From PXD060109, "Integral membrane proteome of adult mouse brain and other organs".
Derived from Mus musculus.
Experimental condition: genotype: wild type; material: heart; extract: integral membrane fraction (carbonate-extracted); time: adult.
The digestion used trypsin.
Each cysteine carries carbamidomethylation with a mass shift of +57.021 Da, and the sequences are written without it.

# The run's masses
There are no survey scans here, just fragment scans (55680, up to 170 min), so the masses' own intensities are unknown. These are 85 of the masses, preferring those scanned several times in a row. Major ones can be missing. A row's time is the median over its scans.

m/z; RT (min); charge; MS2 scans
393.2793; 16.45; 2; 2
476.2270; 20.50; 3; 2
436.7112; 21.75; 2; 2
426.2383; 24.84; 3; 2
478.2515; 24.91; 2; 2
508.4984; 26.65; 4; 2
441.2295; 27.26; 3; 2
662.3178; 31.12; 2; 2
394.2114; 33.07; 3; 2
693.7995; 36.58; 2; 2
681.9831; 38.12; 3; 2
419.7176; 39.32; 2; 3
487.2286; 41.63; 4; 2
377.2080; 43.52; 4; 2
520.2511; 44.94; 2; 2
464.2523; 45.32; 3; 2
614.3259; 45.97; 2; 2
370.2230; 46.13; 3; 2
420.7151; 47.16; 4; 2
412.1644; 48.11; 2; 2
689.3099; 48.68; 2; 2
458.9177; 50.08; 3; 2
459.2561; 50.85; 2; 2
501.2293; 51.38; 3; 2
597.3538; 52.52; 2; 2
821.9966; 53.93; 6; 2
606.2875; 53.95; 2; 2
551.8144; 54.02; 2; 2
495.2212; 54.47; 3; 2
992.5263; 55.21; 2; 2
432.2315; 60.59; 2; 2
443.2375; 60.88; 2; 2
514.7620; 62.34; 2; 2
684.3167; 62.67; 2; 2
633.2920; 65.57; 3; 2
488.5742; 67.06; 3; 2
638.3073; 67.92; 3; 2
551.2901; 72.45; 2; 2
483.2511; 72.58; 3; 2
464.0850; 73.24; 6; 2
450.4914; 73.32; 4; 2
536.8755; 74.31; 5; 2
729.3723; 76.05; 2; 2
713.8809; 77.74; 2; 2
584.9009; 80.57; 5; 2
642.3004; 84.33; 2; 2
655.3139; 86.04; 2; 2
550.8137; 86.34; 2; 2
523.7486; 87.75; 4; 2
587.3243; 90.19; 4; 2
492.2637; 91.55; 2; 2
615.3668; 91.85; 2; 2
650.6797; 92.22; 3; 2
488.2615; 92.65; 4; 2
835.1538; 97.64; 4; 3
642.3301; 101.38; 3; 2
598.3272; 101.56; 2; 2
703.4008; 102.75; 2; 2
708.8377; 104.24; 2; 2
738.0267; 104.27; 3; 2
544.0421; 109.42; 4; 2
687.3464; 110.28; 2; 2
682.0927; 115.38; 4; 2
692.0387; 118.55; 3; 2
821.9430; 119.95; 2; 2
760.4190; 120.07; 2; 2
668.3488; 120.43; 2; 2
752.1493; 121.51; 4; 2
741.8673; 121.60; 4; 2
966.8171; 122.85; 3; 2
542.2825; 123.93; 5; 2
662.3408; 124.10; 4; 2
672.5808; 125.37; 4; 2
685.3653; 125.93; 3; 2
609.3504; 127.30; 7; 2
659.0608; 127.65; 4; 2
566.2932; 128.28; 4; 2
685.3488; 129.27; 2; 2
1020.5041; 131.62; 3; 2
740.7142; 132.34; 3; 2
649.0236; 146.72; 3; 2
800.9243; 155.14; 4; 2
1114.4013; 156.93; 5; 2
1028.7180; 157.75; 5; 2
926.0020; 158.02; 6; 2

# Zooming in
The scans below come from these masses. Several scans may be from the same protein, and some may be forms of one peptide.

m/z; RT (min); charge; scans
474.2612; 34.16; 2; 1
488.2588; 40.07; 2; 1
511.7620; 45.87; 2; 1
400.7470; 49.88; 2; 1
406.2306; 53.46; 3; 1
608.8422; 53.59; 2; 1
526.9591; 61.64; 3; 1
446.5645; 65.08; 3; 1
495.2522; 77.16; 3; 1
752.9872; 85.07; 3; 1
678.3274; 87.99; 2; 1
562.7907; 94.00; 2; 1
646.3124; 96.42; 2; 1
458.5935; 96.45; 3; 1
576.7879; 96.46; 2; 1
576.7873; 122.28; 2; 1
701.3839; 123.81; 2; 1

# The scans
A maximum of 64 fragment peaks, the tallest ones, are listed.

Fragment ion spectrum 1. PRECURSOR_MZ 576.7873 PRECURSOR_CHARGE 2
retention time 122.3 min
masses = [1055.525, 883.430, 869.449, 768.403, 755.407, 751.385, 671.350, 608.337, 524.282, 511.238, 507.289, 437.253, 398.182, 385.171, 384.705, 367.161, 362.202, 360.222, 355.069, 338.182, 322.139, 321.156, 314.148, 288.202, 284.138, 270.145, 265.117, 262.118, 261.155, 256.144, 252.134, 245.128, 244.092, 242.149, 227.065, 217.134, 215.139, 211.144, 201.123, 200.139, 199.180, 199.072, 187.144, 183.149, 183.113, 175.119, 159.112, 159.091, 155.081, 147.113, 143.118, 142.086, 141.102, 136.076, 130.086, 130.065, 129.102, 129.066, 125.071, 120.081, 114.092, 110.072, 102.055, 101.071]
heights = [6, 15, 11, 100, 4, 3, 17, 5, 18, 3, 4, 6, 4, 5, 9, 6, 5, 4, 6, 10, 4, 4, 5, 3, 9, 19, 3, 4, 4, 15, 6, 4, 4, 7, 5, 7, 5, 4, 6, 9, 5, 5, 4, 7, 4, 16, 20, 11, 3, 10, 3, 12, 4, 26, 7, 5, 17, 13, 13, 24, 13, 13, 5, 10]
Explained peaks: Q immonium at 101.071; a1 at 114.092; F immonium at 120.081; Y immonium at 136.076; b1 at 142.086; y1 at 175.119; int(PF-CO) at 217.134; a2 at 242.149; int(QD) at 244.092; int(PF) at 245.128; b2-H2O at 252.134; b2 at 270.145; y2-NH3 at 321.156; y2 at 338.182; b3-H2O at 367.161; y6²⁺ at 384.705; b3 at 385.171; y3 at 437.253; y4 at 524.282; y5 at 671.350; y6 at 768.403; y7 at 883.430
Shortlist:
#1 [+27.9949]-LQDPFSVYR - 85%
#2 other - 15%
Protein: Succinate dehydrogenase [ubiquinone] iron-sulfur subunit, mitochondrial (Sdhb, Q9CQA3)

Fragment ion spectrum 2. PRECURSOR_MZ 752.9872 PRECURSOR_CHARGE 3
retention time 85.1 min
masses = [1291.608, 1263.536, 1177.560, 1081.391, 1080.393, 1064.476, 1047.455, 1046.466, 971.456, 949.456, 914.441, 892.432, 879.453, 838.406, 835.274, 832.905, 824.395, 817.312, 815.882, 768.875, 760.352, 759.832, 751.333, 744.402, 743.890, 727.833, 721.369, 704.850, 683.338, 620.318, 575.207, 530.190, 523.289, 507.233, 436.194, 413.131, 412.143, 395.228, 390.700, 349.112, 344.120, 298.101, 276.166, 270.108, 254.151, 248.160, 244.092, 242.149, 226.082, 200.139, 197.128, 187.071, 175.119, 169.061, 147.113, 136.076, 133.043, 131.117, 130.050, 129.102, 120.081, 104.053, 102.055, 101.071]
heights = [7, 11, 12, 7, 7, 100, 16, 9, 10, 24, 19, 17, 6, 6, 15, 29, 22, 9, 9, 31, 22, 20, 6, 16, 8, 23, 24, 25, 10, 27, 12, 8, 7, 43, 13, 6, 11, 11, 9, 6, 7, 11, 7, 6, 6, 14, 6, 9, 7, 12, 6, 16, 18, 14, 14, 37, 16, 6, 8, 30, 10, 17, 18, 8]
Explained peaks: a1 at 102.055; M immonium at 104.053; C(cam) immonium at 133.043; b2-H2O at 169.061; y1 at 175.119; b2 at 187.071; y2 at 276.166; int(N[+0.9840]GGN) at 344.120; y3 at 436.194; y4 at 507.233; y5 at 620.318; y6 at 721.369; y8 at 892.432; y9 at 949.456; y10-H2O at 1046.466; y10-NH3 at 1047.455; y10 at 1064.476; b10 at 1080.393; b10 iso1 at 1081.391; y11 at 1177.560; y12 at 1291.608
Shortlist:
#1 EGICGSCAMNIN[+0.9840]GGNTLACTR - 99%
Protein: Succinate dehydrogenase [ubiquinone] iron-sulfur subunit, mitochondrial (Sdhb, Q9CQA3)

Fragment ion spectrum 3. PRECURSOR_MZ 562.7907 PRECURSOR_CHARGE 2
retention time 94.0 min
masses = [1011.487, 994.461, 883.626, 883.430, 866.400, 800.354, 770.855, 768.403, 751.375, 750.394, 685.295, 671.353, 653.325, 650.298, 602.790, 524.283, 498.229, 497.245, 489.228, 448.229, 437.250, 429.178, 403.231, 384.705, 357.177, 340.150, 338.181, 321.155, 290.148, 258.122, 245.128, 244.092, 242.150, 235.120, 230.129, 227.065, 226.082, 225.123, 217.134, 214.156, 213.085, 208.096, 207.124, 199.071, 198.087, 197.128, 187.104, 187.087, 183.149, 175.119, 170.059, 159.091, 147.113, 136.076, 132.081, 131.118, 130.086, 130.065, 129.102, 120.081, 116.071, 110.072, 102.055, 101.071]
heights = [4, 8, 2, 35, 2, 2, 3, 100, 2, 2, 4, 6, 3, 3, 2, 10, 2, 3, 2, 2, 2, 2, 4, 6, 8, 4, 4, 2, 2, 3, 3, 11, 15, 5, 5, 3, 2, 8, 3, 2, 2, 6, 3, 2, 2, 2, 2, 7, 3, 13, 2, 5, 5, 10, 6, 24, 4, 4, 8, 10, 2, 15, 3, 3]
Compared with scan 1, the neutral mass is about 27.99 Da lighter. The peaks in common include scan 1's y1, y2, y3, y4, y5, y6, y6²⁺ and y7. Shifted by that mass: scan 1's b2 to 242.150, b3 to 357.177.
Explained peaks: Q immonium at 101.071; F immonium at 120.081; Y immonium at 136.076; y1 at 175.119; int(DP) at 213.085; a2 at 214.156; int(PF-CO) at 217.134; b2-NH3 at 225.123; b2 at 242.150; int(QD) at 244.092; int(PF) at 245.128; y2-NH3 at 321.155; y2 at 338.181; b3-NH3 at 340.150; b3 at 357.177; y6²⁺ at 384.705; y3 at 437.250; y8-H2O²⁺ at 497.245; y4 at 524.283; y5 at 671.353; y6-H2O at 750.394; y6-NH3 at 751.375; y6 at 768.403; y7-NH3 at 866.400; y7 at 883.430; y8-NH3 at 994.461; y8 at 1011.487
Shortlist:
#1 LQDPFSVYR - 99%
Protein: Succinate dehydrogenase [ubiquinone] iron-sulfur subunit, mitochondrial (Sdhb, Q9CQA3)

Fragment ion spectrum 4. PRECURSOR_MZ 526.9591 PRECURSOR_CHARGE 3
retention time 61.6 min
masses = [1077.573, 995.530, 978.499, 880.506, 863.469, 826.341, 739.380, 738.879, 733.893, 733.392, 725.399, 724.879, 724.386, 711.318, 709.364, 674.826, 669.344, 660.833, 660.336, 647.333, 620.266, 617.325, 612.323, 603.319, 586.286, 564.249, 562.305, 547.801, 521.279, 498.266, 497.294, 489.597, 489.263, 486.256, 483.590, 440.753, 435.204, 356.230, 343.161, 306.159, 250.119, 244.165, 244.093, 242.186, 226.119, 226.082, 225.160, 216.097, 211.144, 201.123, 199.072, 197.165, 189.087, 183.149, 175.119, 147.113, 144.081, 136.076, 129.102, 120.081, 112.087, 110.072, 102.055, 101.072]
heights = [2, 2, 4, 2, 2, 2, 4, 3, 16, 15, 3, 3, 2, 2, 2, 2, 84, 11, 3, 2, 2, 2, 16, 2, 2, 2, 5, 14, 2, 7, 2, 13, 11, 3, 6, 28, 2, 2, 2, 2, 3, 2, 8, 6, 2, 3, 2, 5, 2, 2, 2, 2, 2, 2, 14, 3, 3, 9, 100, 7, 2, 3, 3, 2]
Explained peaks: E immonium at 102.055; R-NH3 immonium at 112.087; F immonium at 120.081; y1 at 175.119; int(ST) at 189.087; int(NE-CO) at 216.097; b2-NH3 at 225.160; int(NE-H2O) at 226.082; b2 at 242.186; int(NE) at 244.093; int(NEV) at 343.161; b3 at 356.230; y7²⁺ at 440.753; y8-H2O²⁺ at 489.263; y8²⁺ at 498.266; precursor-NH3³⁺ at 521.279; y9²⁺ at 547.801; y4-NH3 at 562.305; y10-H2O²⁺ at 603.319; y10²⁺ at 612.323; y11-H2O²⁺ at 660.336; y11-NH3²⁺ at 660.833; y11²⁺ at 669.344; y12-H2O²⁺ at 724.386; y12-NH3²⁺ at 724.879; y12²⁺ at 733.392; y12²⁺ iso1 at 733.893; y7-NH3 at 863.469; y7 at 880.506; y8-NH3 at 978.499; y8 at 995.530; y9-NH3 at 1077.573
Shortlist:
#1 IKNEVDSTLTFRR - 99%
Protein: Succinate dehydrogenase [ubiquinone] iron-sulfur subunit, mitochondrial (Sdhb, Q9CQA3)

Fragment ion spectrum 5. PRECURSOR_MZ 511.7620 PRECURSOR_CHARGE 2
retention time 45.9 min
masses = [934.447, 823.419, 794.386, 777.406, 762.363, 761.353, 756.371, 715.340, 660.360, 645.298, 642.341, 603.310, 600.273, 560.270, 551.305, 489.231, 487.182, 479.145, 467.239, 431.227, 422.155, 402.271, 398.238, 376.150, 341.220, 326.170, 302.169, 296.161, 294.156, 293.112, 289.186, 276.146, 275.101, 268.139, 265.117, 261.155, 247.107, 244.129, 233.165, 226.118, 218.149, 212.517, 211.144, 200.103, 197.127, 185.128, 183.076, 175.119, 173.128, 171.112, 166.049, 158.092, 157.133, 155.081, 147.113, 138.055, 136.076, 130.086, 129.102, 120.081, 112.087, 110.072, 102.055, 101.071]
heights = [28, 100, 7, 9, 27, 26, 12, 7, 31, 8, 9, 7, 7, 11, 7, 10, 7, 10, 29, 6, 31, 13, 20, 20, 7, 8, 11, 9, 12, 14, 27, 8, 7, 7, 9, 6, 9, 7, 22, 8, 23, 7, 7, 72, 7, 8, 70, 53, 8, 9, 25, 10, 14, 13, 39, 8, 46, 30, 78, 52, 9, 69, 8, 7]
Explained peaks: -
Shortlist: no reliable match

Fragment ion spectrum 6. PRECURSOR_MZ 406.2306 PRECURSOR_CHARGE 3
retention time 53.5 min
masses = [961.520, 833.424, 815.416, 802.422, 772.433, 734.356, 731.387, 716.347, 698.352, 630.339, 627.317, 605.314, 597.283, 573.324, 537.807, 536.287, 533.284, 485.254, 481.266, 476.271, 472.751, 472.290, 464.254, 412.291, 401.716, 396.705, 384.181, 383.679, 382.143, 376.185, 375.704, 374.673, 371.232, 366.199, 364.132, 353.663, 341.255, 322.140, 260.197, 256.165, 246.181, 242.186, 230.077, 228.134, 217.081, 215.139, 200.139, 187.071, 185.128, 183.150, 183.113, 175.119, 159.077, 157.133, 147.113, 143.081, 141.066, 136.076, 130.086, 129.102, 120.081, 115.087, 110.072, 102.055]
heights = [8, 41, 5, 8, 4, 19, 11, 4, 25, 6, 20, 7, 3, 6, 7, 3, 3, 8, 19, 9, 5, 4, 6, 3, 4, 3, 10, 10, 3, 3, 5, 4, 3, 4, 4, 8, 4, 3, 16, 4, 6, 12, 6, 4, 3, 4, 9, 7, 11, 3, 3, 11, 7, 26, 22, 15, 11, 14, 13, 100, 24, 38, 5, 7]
Explained peaks: E immonium at 102.055; a2 at 115.087; y1-H2O at 129.102; y1-NH3 at 130.086; b2 at 143.081; y1 at 147.113; y2-H2O at 242.186; b3 at 256.165; y2 at 260.197; int(LKV) at 341.255; y3-H2O at 371.232; int(ALKV) at 412.291; y8-NH3²⁺ at 472.751; y4 at 476.271; y8²⁺ at 481.266; y9²⁺ at 537.807; y10²⁺ at 573.324; y5 at 605.314; y6-H2O at 716.347; y6 at 734.356; y7-H2O at 815.416; y7 at 833.424; y8 at 961.520
Shortlist:
#1 AALKVEESELK - 99%
Protein: Ferroportin (Slc40a1, Q9JHI9)

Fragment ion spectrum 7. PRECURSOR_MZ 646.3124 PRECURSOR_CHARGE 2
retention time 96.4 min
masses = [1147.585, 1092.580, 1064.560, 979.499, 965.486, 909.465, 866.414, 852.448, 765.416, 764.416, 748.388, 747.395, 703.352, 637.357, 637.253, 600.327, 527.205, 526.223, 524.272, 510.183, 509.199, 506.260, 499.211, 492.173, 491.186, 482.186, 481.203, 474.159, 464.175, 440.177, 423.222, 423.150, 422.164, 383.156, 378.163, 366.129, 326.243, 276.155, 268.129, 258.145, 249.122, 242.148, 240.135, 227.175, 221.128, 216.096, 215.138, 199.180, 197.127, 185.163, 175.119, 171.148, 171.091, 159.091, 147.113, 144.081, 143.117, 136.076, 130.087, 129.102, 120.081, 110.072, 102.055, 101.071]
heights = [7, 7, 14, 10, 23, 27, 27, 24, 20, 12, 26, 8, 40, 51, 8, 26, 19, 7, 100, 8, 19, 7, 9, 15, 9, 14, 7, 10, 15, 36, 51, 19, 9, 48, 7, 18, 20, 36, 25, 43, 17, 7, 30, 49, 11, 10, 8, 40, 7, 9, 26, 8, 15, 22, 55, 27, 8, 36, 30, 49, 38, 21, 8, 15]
Explained peaks: -
Shortlist: no reliable match

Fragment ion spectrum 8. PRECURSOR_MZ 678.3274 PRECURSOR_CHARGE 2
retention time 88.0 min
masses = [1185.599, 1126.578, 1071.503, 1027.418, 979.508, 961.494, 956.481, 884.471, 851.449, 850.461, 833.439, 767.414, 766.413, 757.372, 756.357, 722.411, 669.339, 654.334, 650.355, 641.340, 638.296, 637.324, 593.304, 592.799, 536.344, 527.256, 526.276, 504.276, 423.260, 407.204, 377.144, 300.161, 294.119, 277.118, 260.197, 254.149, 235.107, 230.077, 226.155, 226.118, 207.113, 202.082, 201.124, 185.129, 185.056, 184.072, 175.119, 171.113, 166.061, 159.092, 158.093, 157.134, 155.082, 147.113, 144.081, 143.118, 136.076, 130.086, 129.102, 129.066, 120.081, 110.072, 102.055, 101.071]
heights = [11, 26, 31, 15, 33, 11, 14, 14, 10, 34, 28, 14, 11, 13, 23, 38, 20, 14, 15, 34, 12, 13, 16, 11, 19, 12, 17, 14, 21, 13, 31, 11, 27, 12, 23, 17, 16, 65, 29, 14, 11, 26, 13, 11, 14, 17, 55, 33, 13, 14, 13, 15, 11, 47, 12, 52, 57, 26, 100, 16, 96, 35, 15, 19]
Explained peaks: Q immonium at 101.071; E immonium at 102.055; F immonium at 120.081; y1-H2O at 129.102; y1-NH3 at 130.086; Y immonium at 136.076; y1 at 147.113; a2 at 202.082; b2 at 230.077; y2 at 260.197; b3 at 377.144; y3 at 423.260; y4 at 536.344; y6 at 722.411; y7-NH3 at 833.439; y7 at 850.461; y8-H2O at 961.494; y8 at 979.508; y9 at 1126.578
Shortlist:
#1 NDFEQGELYLK - 99%
Protein: Serine beta-lactamase-like protein LACTB, mitochondrial (Lactb, Q9EP89)

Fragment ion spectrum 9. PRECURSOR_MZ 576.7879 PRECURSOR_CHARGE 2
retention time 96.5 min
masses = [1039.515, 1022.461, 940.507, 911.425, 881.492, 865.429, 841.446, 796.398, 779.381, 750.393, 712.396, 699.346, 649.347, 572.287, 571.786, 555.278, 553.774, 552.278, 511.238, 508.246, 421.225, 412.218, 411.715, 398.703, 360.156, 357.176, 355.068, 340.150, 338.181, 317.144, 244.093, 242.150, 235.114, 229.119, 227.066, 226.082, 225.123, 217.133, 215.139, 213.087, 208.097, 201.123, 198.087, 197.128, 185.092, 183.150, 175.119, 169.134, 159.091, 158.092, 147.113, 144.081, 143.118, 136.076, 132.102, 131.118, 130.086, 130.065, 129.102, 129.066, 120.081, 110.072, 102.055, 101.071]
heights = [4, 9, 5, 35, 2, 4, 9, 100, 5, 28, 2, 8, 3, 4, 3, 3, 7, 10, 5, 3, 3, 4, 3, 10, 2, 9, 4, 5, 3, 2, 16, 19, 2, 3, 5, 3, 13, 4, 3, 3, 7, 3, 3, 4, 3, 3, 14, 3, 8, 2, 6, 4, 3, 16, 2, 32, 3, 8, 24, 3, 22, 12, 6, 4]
Against scan 3, this peptide measures about 27.99 Da heavier. Shared peaks include scan 3's b2, b3, y1 and y2. Shifted by that mass, divided by the ion's charge: that scan's y4 to 552.278, y5 to 699.346, y6 to 796.398, y6²⁺ to 398.703, y7 to 911.425.
Explained peaks: Q immonium at 101.071; F immonium at 120.081; Y immonium at 136.076; y1-NH3 at 158.092; y1 at 175.119; int(DP-CO) at 185.092; int(DP) at 213.087; b2-NH3 at 225.123; b2 at 242.150; int(QD) at 244.093; y2 at 338.181; b3-NH3 at 340.150; b3 at 357.176; int(DPF) at 360.156; y6²⁺ at 398.703; y8-H2O²⁺ at 511.238; y4 at 552.278; y5 at 699.346; y6 at 796.398; y7 at 911.425; y8-NH3 at 1022.461
Shortlist:
#1 LQDPFS[+27.9949]VYR - 90%
Protein: Succinate dehydrogenase [ubiquinone] iron-sulfur subunit, mitochondrial (Sdhb, Q9CQA3)

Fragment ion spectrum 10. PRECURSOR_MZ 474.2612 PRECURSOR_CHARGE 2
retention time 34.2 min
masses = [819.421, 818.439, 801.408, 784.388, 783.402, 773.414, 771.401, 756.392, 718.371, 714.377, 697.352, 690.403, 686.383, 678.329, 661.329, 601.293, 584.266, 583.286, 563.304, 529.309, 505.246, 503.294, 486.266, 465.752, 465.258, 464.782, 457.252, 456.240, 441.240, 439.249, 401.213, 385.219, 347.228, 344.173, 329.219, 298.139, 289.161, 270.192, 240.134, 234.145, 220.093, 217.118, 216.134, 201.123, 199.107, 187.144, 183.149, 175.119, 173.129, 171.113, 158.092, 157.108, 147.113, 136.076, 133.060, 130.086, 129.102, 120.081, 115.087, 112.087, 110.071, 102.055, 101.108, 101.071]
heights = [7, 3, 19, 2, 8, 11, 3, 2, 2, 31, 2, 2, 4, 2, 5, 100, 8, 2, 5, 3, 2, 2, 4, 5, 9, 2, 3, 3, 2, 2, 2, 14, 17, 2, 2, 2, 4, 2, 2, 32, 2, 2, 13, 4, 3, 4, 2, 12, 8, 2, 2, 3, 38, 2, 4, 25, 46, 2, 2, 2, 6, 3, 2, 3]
Explained peaks: K immonium at 101.108; R-NH3 immonium at 112.087; y1-H2O at 129.102; y1-NH3 at 130.086; y1 at 147.113; int(LS-CO) at 173.129; int(LS) at 201.123; y2-H2O at 216.134; y2-NH3 at 217.118; y2 at 234.145; b2 at 270.192; y3-H2O at 329.219; y3 at 347.228; b3 at 385.219; b7²⁺ at 401.213; precursor-H2O²⁺ at 465.258; precursor-NH3²⁺ at 465.752; b4 at 486.266; y5 at 563.304; b5-H2O at 583.286; b5-NH3 at 584.266; b5 at 601.293; y6 at 678.329; a6 at 686.383; b6-NH3 at 697.352; b6 at 714.377; a7 at 773.414; b7-H2O at 783.402; b7-NH3 at 784.388; b7 at 801.408
Shortlist:
#1 RIDTDLSK - 99%
Protein: Succinate dehydrogenase [ubiquinone] iron-sulfur subunit, mitochondrial (Sdhb, Q9CQA3)

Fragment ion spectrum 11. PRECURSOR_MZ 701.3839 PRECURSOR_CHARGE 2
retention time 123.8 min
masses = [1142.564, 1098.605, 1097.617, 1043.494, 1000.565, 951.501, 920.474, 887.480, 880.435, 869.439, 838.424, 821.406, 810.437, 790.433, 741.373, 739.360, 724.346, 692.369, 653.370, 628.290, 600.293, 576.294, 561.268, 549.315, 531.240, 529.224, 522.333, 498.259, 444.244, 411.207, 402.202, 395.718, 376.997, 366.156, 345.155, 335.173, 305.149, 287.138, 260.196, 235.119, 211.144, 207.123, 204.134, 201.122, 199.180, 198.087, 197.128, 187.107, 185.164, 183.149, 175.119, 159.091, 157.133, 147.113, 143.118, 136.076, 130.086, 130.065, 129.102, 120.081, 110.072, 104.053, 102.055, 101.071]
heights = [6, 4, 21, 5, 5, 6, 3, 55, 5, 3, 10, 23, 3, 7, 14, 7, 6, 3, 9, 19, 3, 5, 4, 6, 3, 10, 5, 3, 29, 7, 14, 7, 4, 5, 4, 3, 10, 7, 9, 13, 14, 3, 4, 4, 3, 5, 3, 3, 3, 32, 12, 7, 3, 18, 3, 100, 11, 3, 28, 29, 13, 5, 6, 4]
Explained peaks: M immonium at 104.053; H immonium at 110.072; y1-H2O at 129.102; y1-NH3 at 130.086; Y immonium at 136.076; y1 at 147.113; int(PL-CO) at 183.149; int(PH-CO) at 207.123; int(PL) at 211.144; int(PH) at 235.119; y2 at 260.196; b2-H2O at 287.138; b2 at 305.149; y6²⁺ at 395.718; b3 at 402.202; y7²⁺ at 444.244; y4 at 522.333; int(PHMY) at 529.224; int(HMYV) at 531.240; y9²⁺ at 549.315; int(PLPHM) at 576.294; int(PHMYV) at 628.290; y5 at 653.370; int(PLPHMY) at 739.360; int(PHMYVI) at 741.373; y6 at 790.433; b7 at 880.435; y7 at 887.480; y8 at 1000.565; b8 at 1043.494; y9 at 1097.617; b9 at 1142.564
Shortlist:
#1 [+27.9949]-IYPLPHMYVIK - 80%
#2 other - 20%
Protein: Succinate dehydrogenase [ubiquinone] iron-sulfur subunit, mitochondrial (Sdhb, Q9CQA3), if the peptide is right

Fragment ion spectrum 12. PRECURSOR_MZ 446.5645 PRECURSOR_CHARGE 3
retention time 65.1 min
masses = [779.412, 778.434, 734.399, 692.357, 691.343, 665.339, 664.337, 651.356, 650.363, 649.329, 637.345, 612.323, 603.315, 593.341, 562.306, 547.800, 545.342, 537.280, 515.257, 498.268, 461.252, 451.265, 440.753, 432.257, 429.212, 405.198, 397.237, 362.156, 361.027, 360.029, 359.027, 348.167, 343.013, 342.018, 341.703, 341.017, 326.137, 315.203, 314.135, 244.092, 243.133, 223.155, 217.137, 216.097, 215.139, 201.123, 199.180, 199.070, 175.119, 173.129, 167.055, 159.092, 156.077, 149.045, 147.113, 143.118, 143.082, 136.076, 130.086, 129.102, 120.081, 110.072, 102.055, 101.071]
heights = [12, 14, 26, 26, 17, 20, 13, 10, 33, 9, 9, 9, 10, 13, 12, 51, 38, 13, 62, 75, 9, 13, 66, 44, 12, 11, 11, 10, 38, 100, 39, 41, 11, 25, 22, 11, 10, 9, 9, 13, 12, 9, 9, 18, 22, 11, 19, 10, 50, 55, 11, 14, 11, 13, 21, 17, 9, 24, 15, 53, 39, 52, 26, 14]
Relative to scan 4, this peptide measures about 241.18 Da lighter. The peaks in common include that scan's y1, y7²⁺, y8²⁺, y9²⁺ and y10²⁺.
Explained peaks: E immonium at 102.055; F immonium at 120.081; y1 at 175.119; a2 at 216.097; b2 at 244.092; b3-NH3 at 326.137; y6²⁺ at 397.237; y7²⁺ at 440.753; y8²⁺ at 498.268; y9²⁺ at 547.800; y4-NH3 at 562.306; y10-H2O²⁺ at 603.315; y10²⁺ at 612.323
Shortlist:
#1 NEVDSTLTFRR - 95%
Protein: Succinate dehydrogenase [ubiquinone] iron-sulfur subunit, mitochondrial (Sdhb, Q9CQA3)

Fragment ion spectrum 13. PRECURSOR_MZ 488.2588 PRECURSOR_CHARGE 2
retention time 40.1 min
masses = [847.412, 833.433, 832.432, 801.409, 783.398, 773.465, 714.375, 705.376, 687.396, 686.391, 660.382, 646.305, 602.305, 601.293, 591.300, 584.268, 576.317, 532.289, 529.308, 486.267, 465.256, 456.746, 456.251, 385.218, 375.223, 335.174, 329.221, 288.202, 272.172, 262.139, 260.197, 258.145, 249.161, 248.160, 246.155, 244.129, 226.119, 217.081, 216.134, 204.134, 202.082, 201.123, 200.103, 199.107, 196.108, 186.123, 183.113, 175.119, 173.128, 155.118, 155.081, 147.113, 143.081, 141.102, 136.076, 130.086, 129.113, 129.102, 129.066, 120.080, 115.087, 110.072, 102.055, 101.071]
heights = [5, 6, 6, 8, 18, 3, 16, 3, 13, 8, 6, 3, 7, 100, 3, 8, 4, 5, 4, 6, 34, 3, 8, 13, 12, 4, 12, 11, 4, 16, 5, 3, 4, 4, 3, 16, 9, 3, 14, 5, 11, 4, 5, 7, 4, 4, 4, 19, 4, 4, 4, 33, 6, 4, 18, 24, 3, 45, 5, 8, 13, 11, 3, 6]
Relative to scan 10, this peptide measures about 28.00 Da heavier. Recurring here: scan 10's b3, b4, b5, b6 and y1. Moved by the same mass: that scan's y2 to 262.139, y3 to 375.223, y5 to 591.300.
Explained peaks: y1-H2O at 129.102; a1 at 129.113; y1-NH3 at 130.086; y1 at 147.113; y2-H2O at 244.129; y2 at 262.139; y3 at 375.223; b3 at 385.218; b4 at 486.267; b5-NH3 at 584.268; y5 at 591.300; b5 at 601.293; b6 at 714.375
Shortlist:
#1 RIDTDLS[+27.9949]K - 90%
Protein: Succinate dehydrogenase [ubiquinone] iron-sulfur subunit, mitochondrial (Sdhb, Q9CQA3)

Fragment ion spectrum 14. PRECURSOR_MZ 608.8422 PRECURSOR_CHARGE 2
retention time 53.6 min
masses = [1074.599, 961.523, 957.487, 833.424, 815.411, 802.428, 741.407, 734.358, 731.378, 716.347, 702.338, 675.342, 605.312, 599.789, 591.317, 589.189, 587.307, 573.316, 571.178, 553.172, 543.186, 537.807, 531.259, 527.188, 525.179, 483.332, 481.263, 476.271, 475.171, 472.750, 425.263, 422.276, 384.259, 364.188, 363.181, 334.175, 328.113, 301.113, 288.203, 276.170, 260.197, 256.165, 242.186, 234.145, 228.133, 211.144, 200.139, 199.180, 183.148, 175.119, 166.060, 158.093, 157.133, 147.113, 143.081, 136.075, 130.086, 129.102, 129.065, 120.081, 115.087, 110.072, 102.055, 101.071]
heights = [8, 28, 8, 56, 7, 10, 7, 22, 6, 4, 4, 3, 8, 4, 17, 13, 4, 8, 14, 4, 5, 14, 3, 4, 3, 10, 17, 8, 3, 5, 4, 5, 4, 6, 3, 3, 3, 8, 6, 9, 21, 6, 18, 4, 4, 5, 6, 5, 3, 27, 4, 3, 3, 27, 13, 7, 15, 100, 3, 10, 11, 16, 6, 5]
The same neutral mass as scan 6, in a different charge state and at about the same time. Shared peaks include that scan's y4, y5, y6, y7, y8, y8²⁺, y9²⁺ and y10²⁺.
Explained peaks: E immonium at 102.055; a2 at 115.087; y1-H2O at 129.102; y1-NH3 at 130.086; b2 at 143.081; y1 at 147.113; y2-H2O at 242.186; b3 at 256.165; y2 at 260.197; b4 at 384.259; y8-NH3²⁺ at 472.750; y4 at 476.271; y8²⁺ at 481.263; b5 at 483.332; y9²⁺ at 537.807; y10²⁺ at 573.316; y5-H2O at 587.307; y5 at 605.312; y6-H2O at 716.347; y6 at 734.358; b7 at 741.407; y7-H2O at 815.411; y7 at 833.424; b9 at 957.487; y8 at 961.523; y9 at 1074.599
Shortlist:
#1 AALKVEESELK - 99%
Protein: Ferroportin (Slc40a1, Q9JHI9)

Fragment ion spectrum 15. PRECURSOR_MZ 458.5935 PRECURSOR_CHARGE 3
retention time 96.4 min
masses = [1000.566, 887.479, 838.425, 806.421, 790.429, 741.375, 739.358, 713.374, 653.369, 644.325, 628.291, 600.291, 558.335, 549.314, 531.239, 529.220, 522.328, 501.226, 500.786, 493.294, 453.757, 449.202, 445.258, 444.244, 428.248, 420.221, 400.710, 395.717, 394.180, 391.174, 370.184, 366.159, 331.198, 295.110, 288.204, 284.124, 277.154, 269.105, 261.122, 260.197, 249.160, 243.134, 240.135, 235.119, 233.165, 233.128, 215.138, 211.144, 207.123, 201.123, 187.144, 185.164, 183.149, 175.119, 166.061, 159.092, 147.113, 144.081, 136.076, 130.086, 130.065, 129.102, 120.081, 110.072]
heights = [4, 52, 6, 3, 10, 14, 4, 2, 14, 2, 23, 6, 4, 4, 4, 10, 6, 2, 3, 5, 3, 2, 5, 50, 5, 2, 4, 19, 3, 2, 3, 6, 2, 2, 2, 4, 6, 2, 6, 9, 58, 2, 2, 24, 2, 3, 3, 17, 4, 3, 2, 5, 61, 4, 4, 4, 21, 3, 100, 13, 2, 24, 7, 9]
Explained peaks: H immonium at 110.072; y1-H2O at 129.102; y1-NH3 at 130.086; Y immonium at 136.076; y1 at 147.113; int(PL-CO) at 183.149; int(PH-CO) at 207.123; int(PL) at 211.144; int(YP-CO) at 233.128; int(PH) at 235.119; a2 at 249.160; y2 at 260.197; int(YP) at 261.122; int(HM) at 269.105; b2 at 277.154; int(MY) at 295.110; int(PHM) at 366.159; int(MYV) at 394.180; y6²⁺ at 395.717; y7²⁺ at 444.244; int(PLPH) at 445.258; y8²⁺ at 500.786; y4 at 522.328; int(PHMY) at 529.220; int(HMYV) at 531.239; y9²⁺ at 549.314; int(PHMYV) at 628.291; y5 at 653.369; int(PLPHMY) at 739.358; int(PHMYVI) at 741.375; y6 at 790.429; y7 at 887.479; y8 at 1000.566
Shortlist:
#1 IYPLPHMYVIK - 99%
Protein: Succinate dehydrogenase [ubiquinone] iron-sulfur subunit, mitochondrial (Sdhb, Q9CQA3)

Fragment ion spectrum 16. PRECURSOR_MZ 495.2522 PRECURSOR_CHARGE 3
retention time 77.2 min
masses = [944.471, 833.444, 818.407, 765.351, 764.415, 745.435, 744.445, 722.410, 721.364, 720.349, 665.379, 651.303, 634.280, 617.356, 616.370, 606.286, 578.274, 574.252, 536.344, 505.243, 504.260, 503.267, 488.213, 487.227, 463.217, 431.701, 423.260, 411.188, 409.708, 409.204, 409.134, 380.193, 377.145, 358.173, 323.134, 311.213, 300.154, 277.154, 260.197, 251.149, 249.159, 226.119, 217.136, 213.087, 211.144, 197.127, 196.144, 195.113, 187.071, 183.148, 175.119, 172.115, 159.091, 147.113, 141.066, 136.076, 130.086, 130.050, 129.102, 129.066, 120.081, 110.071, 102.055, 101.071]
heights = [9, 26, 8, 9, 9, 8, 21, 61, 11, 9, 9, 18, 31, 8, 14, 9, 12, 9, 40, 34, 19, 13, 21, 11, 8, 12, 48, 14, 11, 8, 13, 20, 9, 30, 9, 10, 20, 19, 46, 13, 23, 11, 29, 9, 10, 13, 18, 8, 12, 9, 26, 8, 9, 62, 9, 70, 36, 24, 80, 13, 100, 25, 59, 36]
Relative to scan 8, this peptide measures about 128.09 Da heavier. Shared peaks include that scan's y1, y2, y3, y4 and y6. Shifted by that mass: that scan's b2 to 358.173 (b3 here), b3 to 505.243 (b4 here).
Explained peaks: Q immonium at 101.071; E immonium at 102.055; F immonium at 120.081; y1-H2O at 129.102; y1-NH3 at 130.086; Y immonium at 136.076; y1 at 147.113; int(GE) at 187.071; b2-NH3 at 226.119; int(LY-CO) at 249.159; y2 at 260.197; int(LY) at 277.154; int(GEL) at 300.154; b3 at 358.173; int(NDF) at 377.145; y3 at 423.260; int(GELY) at 463.217; b4-H2O at 487.227; b4-NH3 at 488.213; b4 at 505.243; y4 at 536.344; a5 at 606.286; b5 at 634.280; y5 at 665.379; y6 at 722.410; y7-NH3 at 833.444
Shortlist:
#1 KNDFEQGELYLK - 99%
Protein: Serine beta-lactamase-like protein LACTB, mitochondrial (Lactb, Q9EP89)

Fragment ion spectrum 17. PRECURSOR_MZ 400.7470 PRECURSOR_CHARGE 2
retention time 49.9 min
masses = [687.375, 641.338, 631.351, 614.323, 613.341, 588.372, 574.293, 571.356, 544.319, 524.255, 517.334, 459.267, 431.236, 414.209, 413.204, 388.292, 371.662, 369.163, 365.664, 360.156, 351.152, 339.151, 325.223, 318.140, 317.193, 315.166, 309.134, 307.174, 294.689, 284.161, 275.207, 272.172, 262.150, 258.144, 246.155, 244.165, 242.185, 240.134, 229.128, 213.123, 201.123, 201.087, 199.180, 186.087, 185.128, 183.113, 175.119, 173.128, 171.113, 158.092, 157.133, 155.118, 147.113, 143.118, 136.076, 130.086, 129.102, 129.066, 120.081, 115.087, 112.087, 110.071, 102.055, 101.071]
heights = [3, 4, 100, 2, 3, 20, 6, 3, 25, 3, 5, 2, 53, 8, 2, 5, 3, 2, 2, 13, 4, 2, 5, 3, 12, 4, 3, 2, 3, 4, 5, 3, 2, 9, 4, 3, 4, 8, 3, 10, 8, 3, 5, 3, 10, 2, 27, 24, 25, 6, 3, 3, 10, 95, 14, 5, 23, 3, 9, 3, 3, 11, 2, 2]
Explained peaks: E immonium at 102.055; y1-H2O at 129.102; y1-NH3 at 130.086; y1 at 147.113; a2 at 185.128; b2 at 213.123; y2 at 275.207; b3 at 284.161; y5²⁺ at 294.689; y3 at 388.292; b4 at 413.204; y4 at 517.334; y5 at 588.372
Shortlist:
#1 [+27.9949]-AIAEIKK - 35%
#2 other - 65%
Protein: Succinate dehydrogenase [ubiquinone] iron-sulfur subunit, mitochondrial (Sdhb, Q9CQA3) (or a close relative), if the peptide is right

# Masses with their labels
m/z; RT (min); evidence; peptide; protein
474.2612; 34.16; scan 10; RIDTDLSK; Sdhb
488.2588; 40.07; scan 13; RIDTDLS[+27.9949]K; Sdhb
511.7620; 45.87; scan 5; unknown; -
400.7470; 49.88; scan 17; [+27.9949]-AIAEIKK (only a guess); Sdhb (or a close relative), if the peptide is right
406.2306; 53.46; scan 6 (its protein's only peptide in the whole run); AALKVEESELK; Slc40a1 (rests on one peptide)
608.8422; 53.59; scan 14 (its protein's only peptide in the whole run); AALKVEESELK; Slc40a1 (rests on one peptide)
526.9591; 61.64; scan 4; IKNEVDSTLTFRR; Sdhb
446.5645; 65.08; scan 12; NEVDSTLTFRR; Sdhb
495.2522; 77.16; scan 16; KNDFEQGELYLK; Lactb
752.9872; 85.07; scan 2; EGICGSCAMNIN[+0.9840]GGNTLACTR; Sdhb
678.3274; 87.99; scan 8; NDFEQGELYLK; Lactb
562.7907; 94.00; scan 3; LQDPFSVYR; Sdhb
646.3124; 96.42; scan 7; unknown; -
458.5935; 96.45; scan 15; IYPLPHMYVIK; Sdhb
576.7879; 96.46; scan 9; LQDPFS[+27.9949]VYR; Sdhb
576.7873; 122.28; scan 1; [+27.9949]-LQDPFSVYR; Sdhb
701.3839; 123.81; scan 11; [+27.9949]-IYPLPHMYVIK (uncertain); Sdhb, if the peptide is right

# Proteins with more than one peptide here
- Scans 1, 2, 3, 4, 9, 10, 12, 13 and 15: 6 peptides of Succinate dehydrogenase [ubiquinone] iron-sulfur subunit, mitochondrial (Sdhb, Q9CQA3). These scans cover residues 81-93, 97-125, 129-139 and 236-244 of its 282 residues. Scans 11 and 17 may belong here too.
- Scans 8 and 16: 2 peptides of Serine beta-lactamase-like protein LACTB, mitochondrial (Lactb, Q9EP89). These scans cover residues 288-299 of its 551 residues.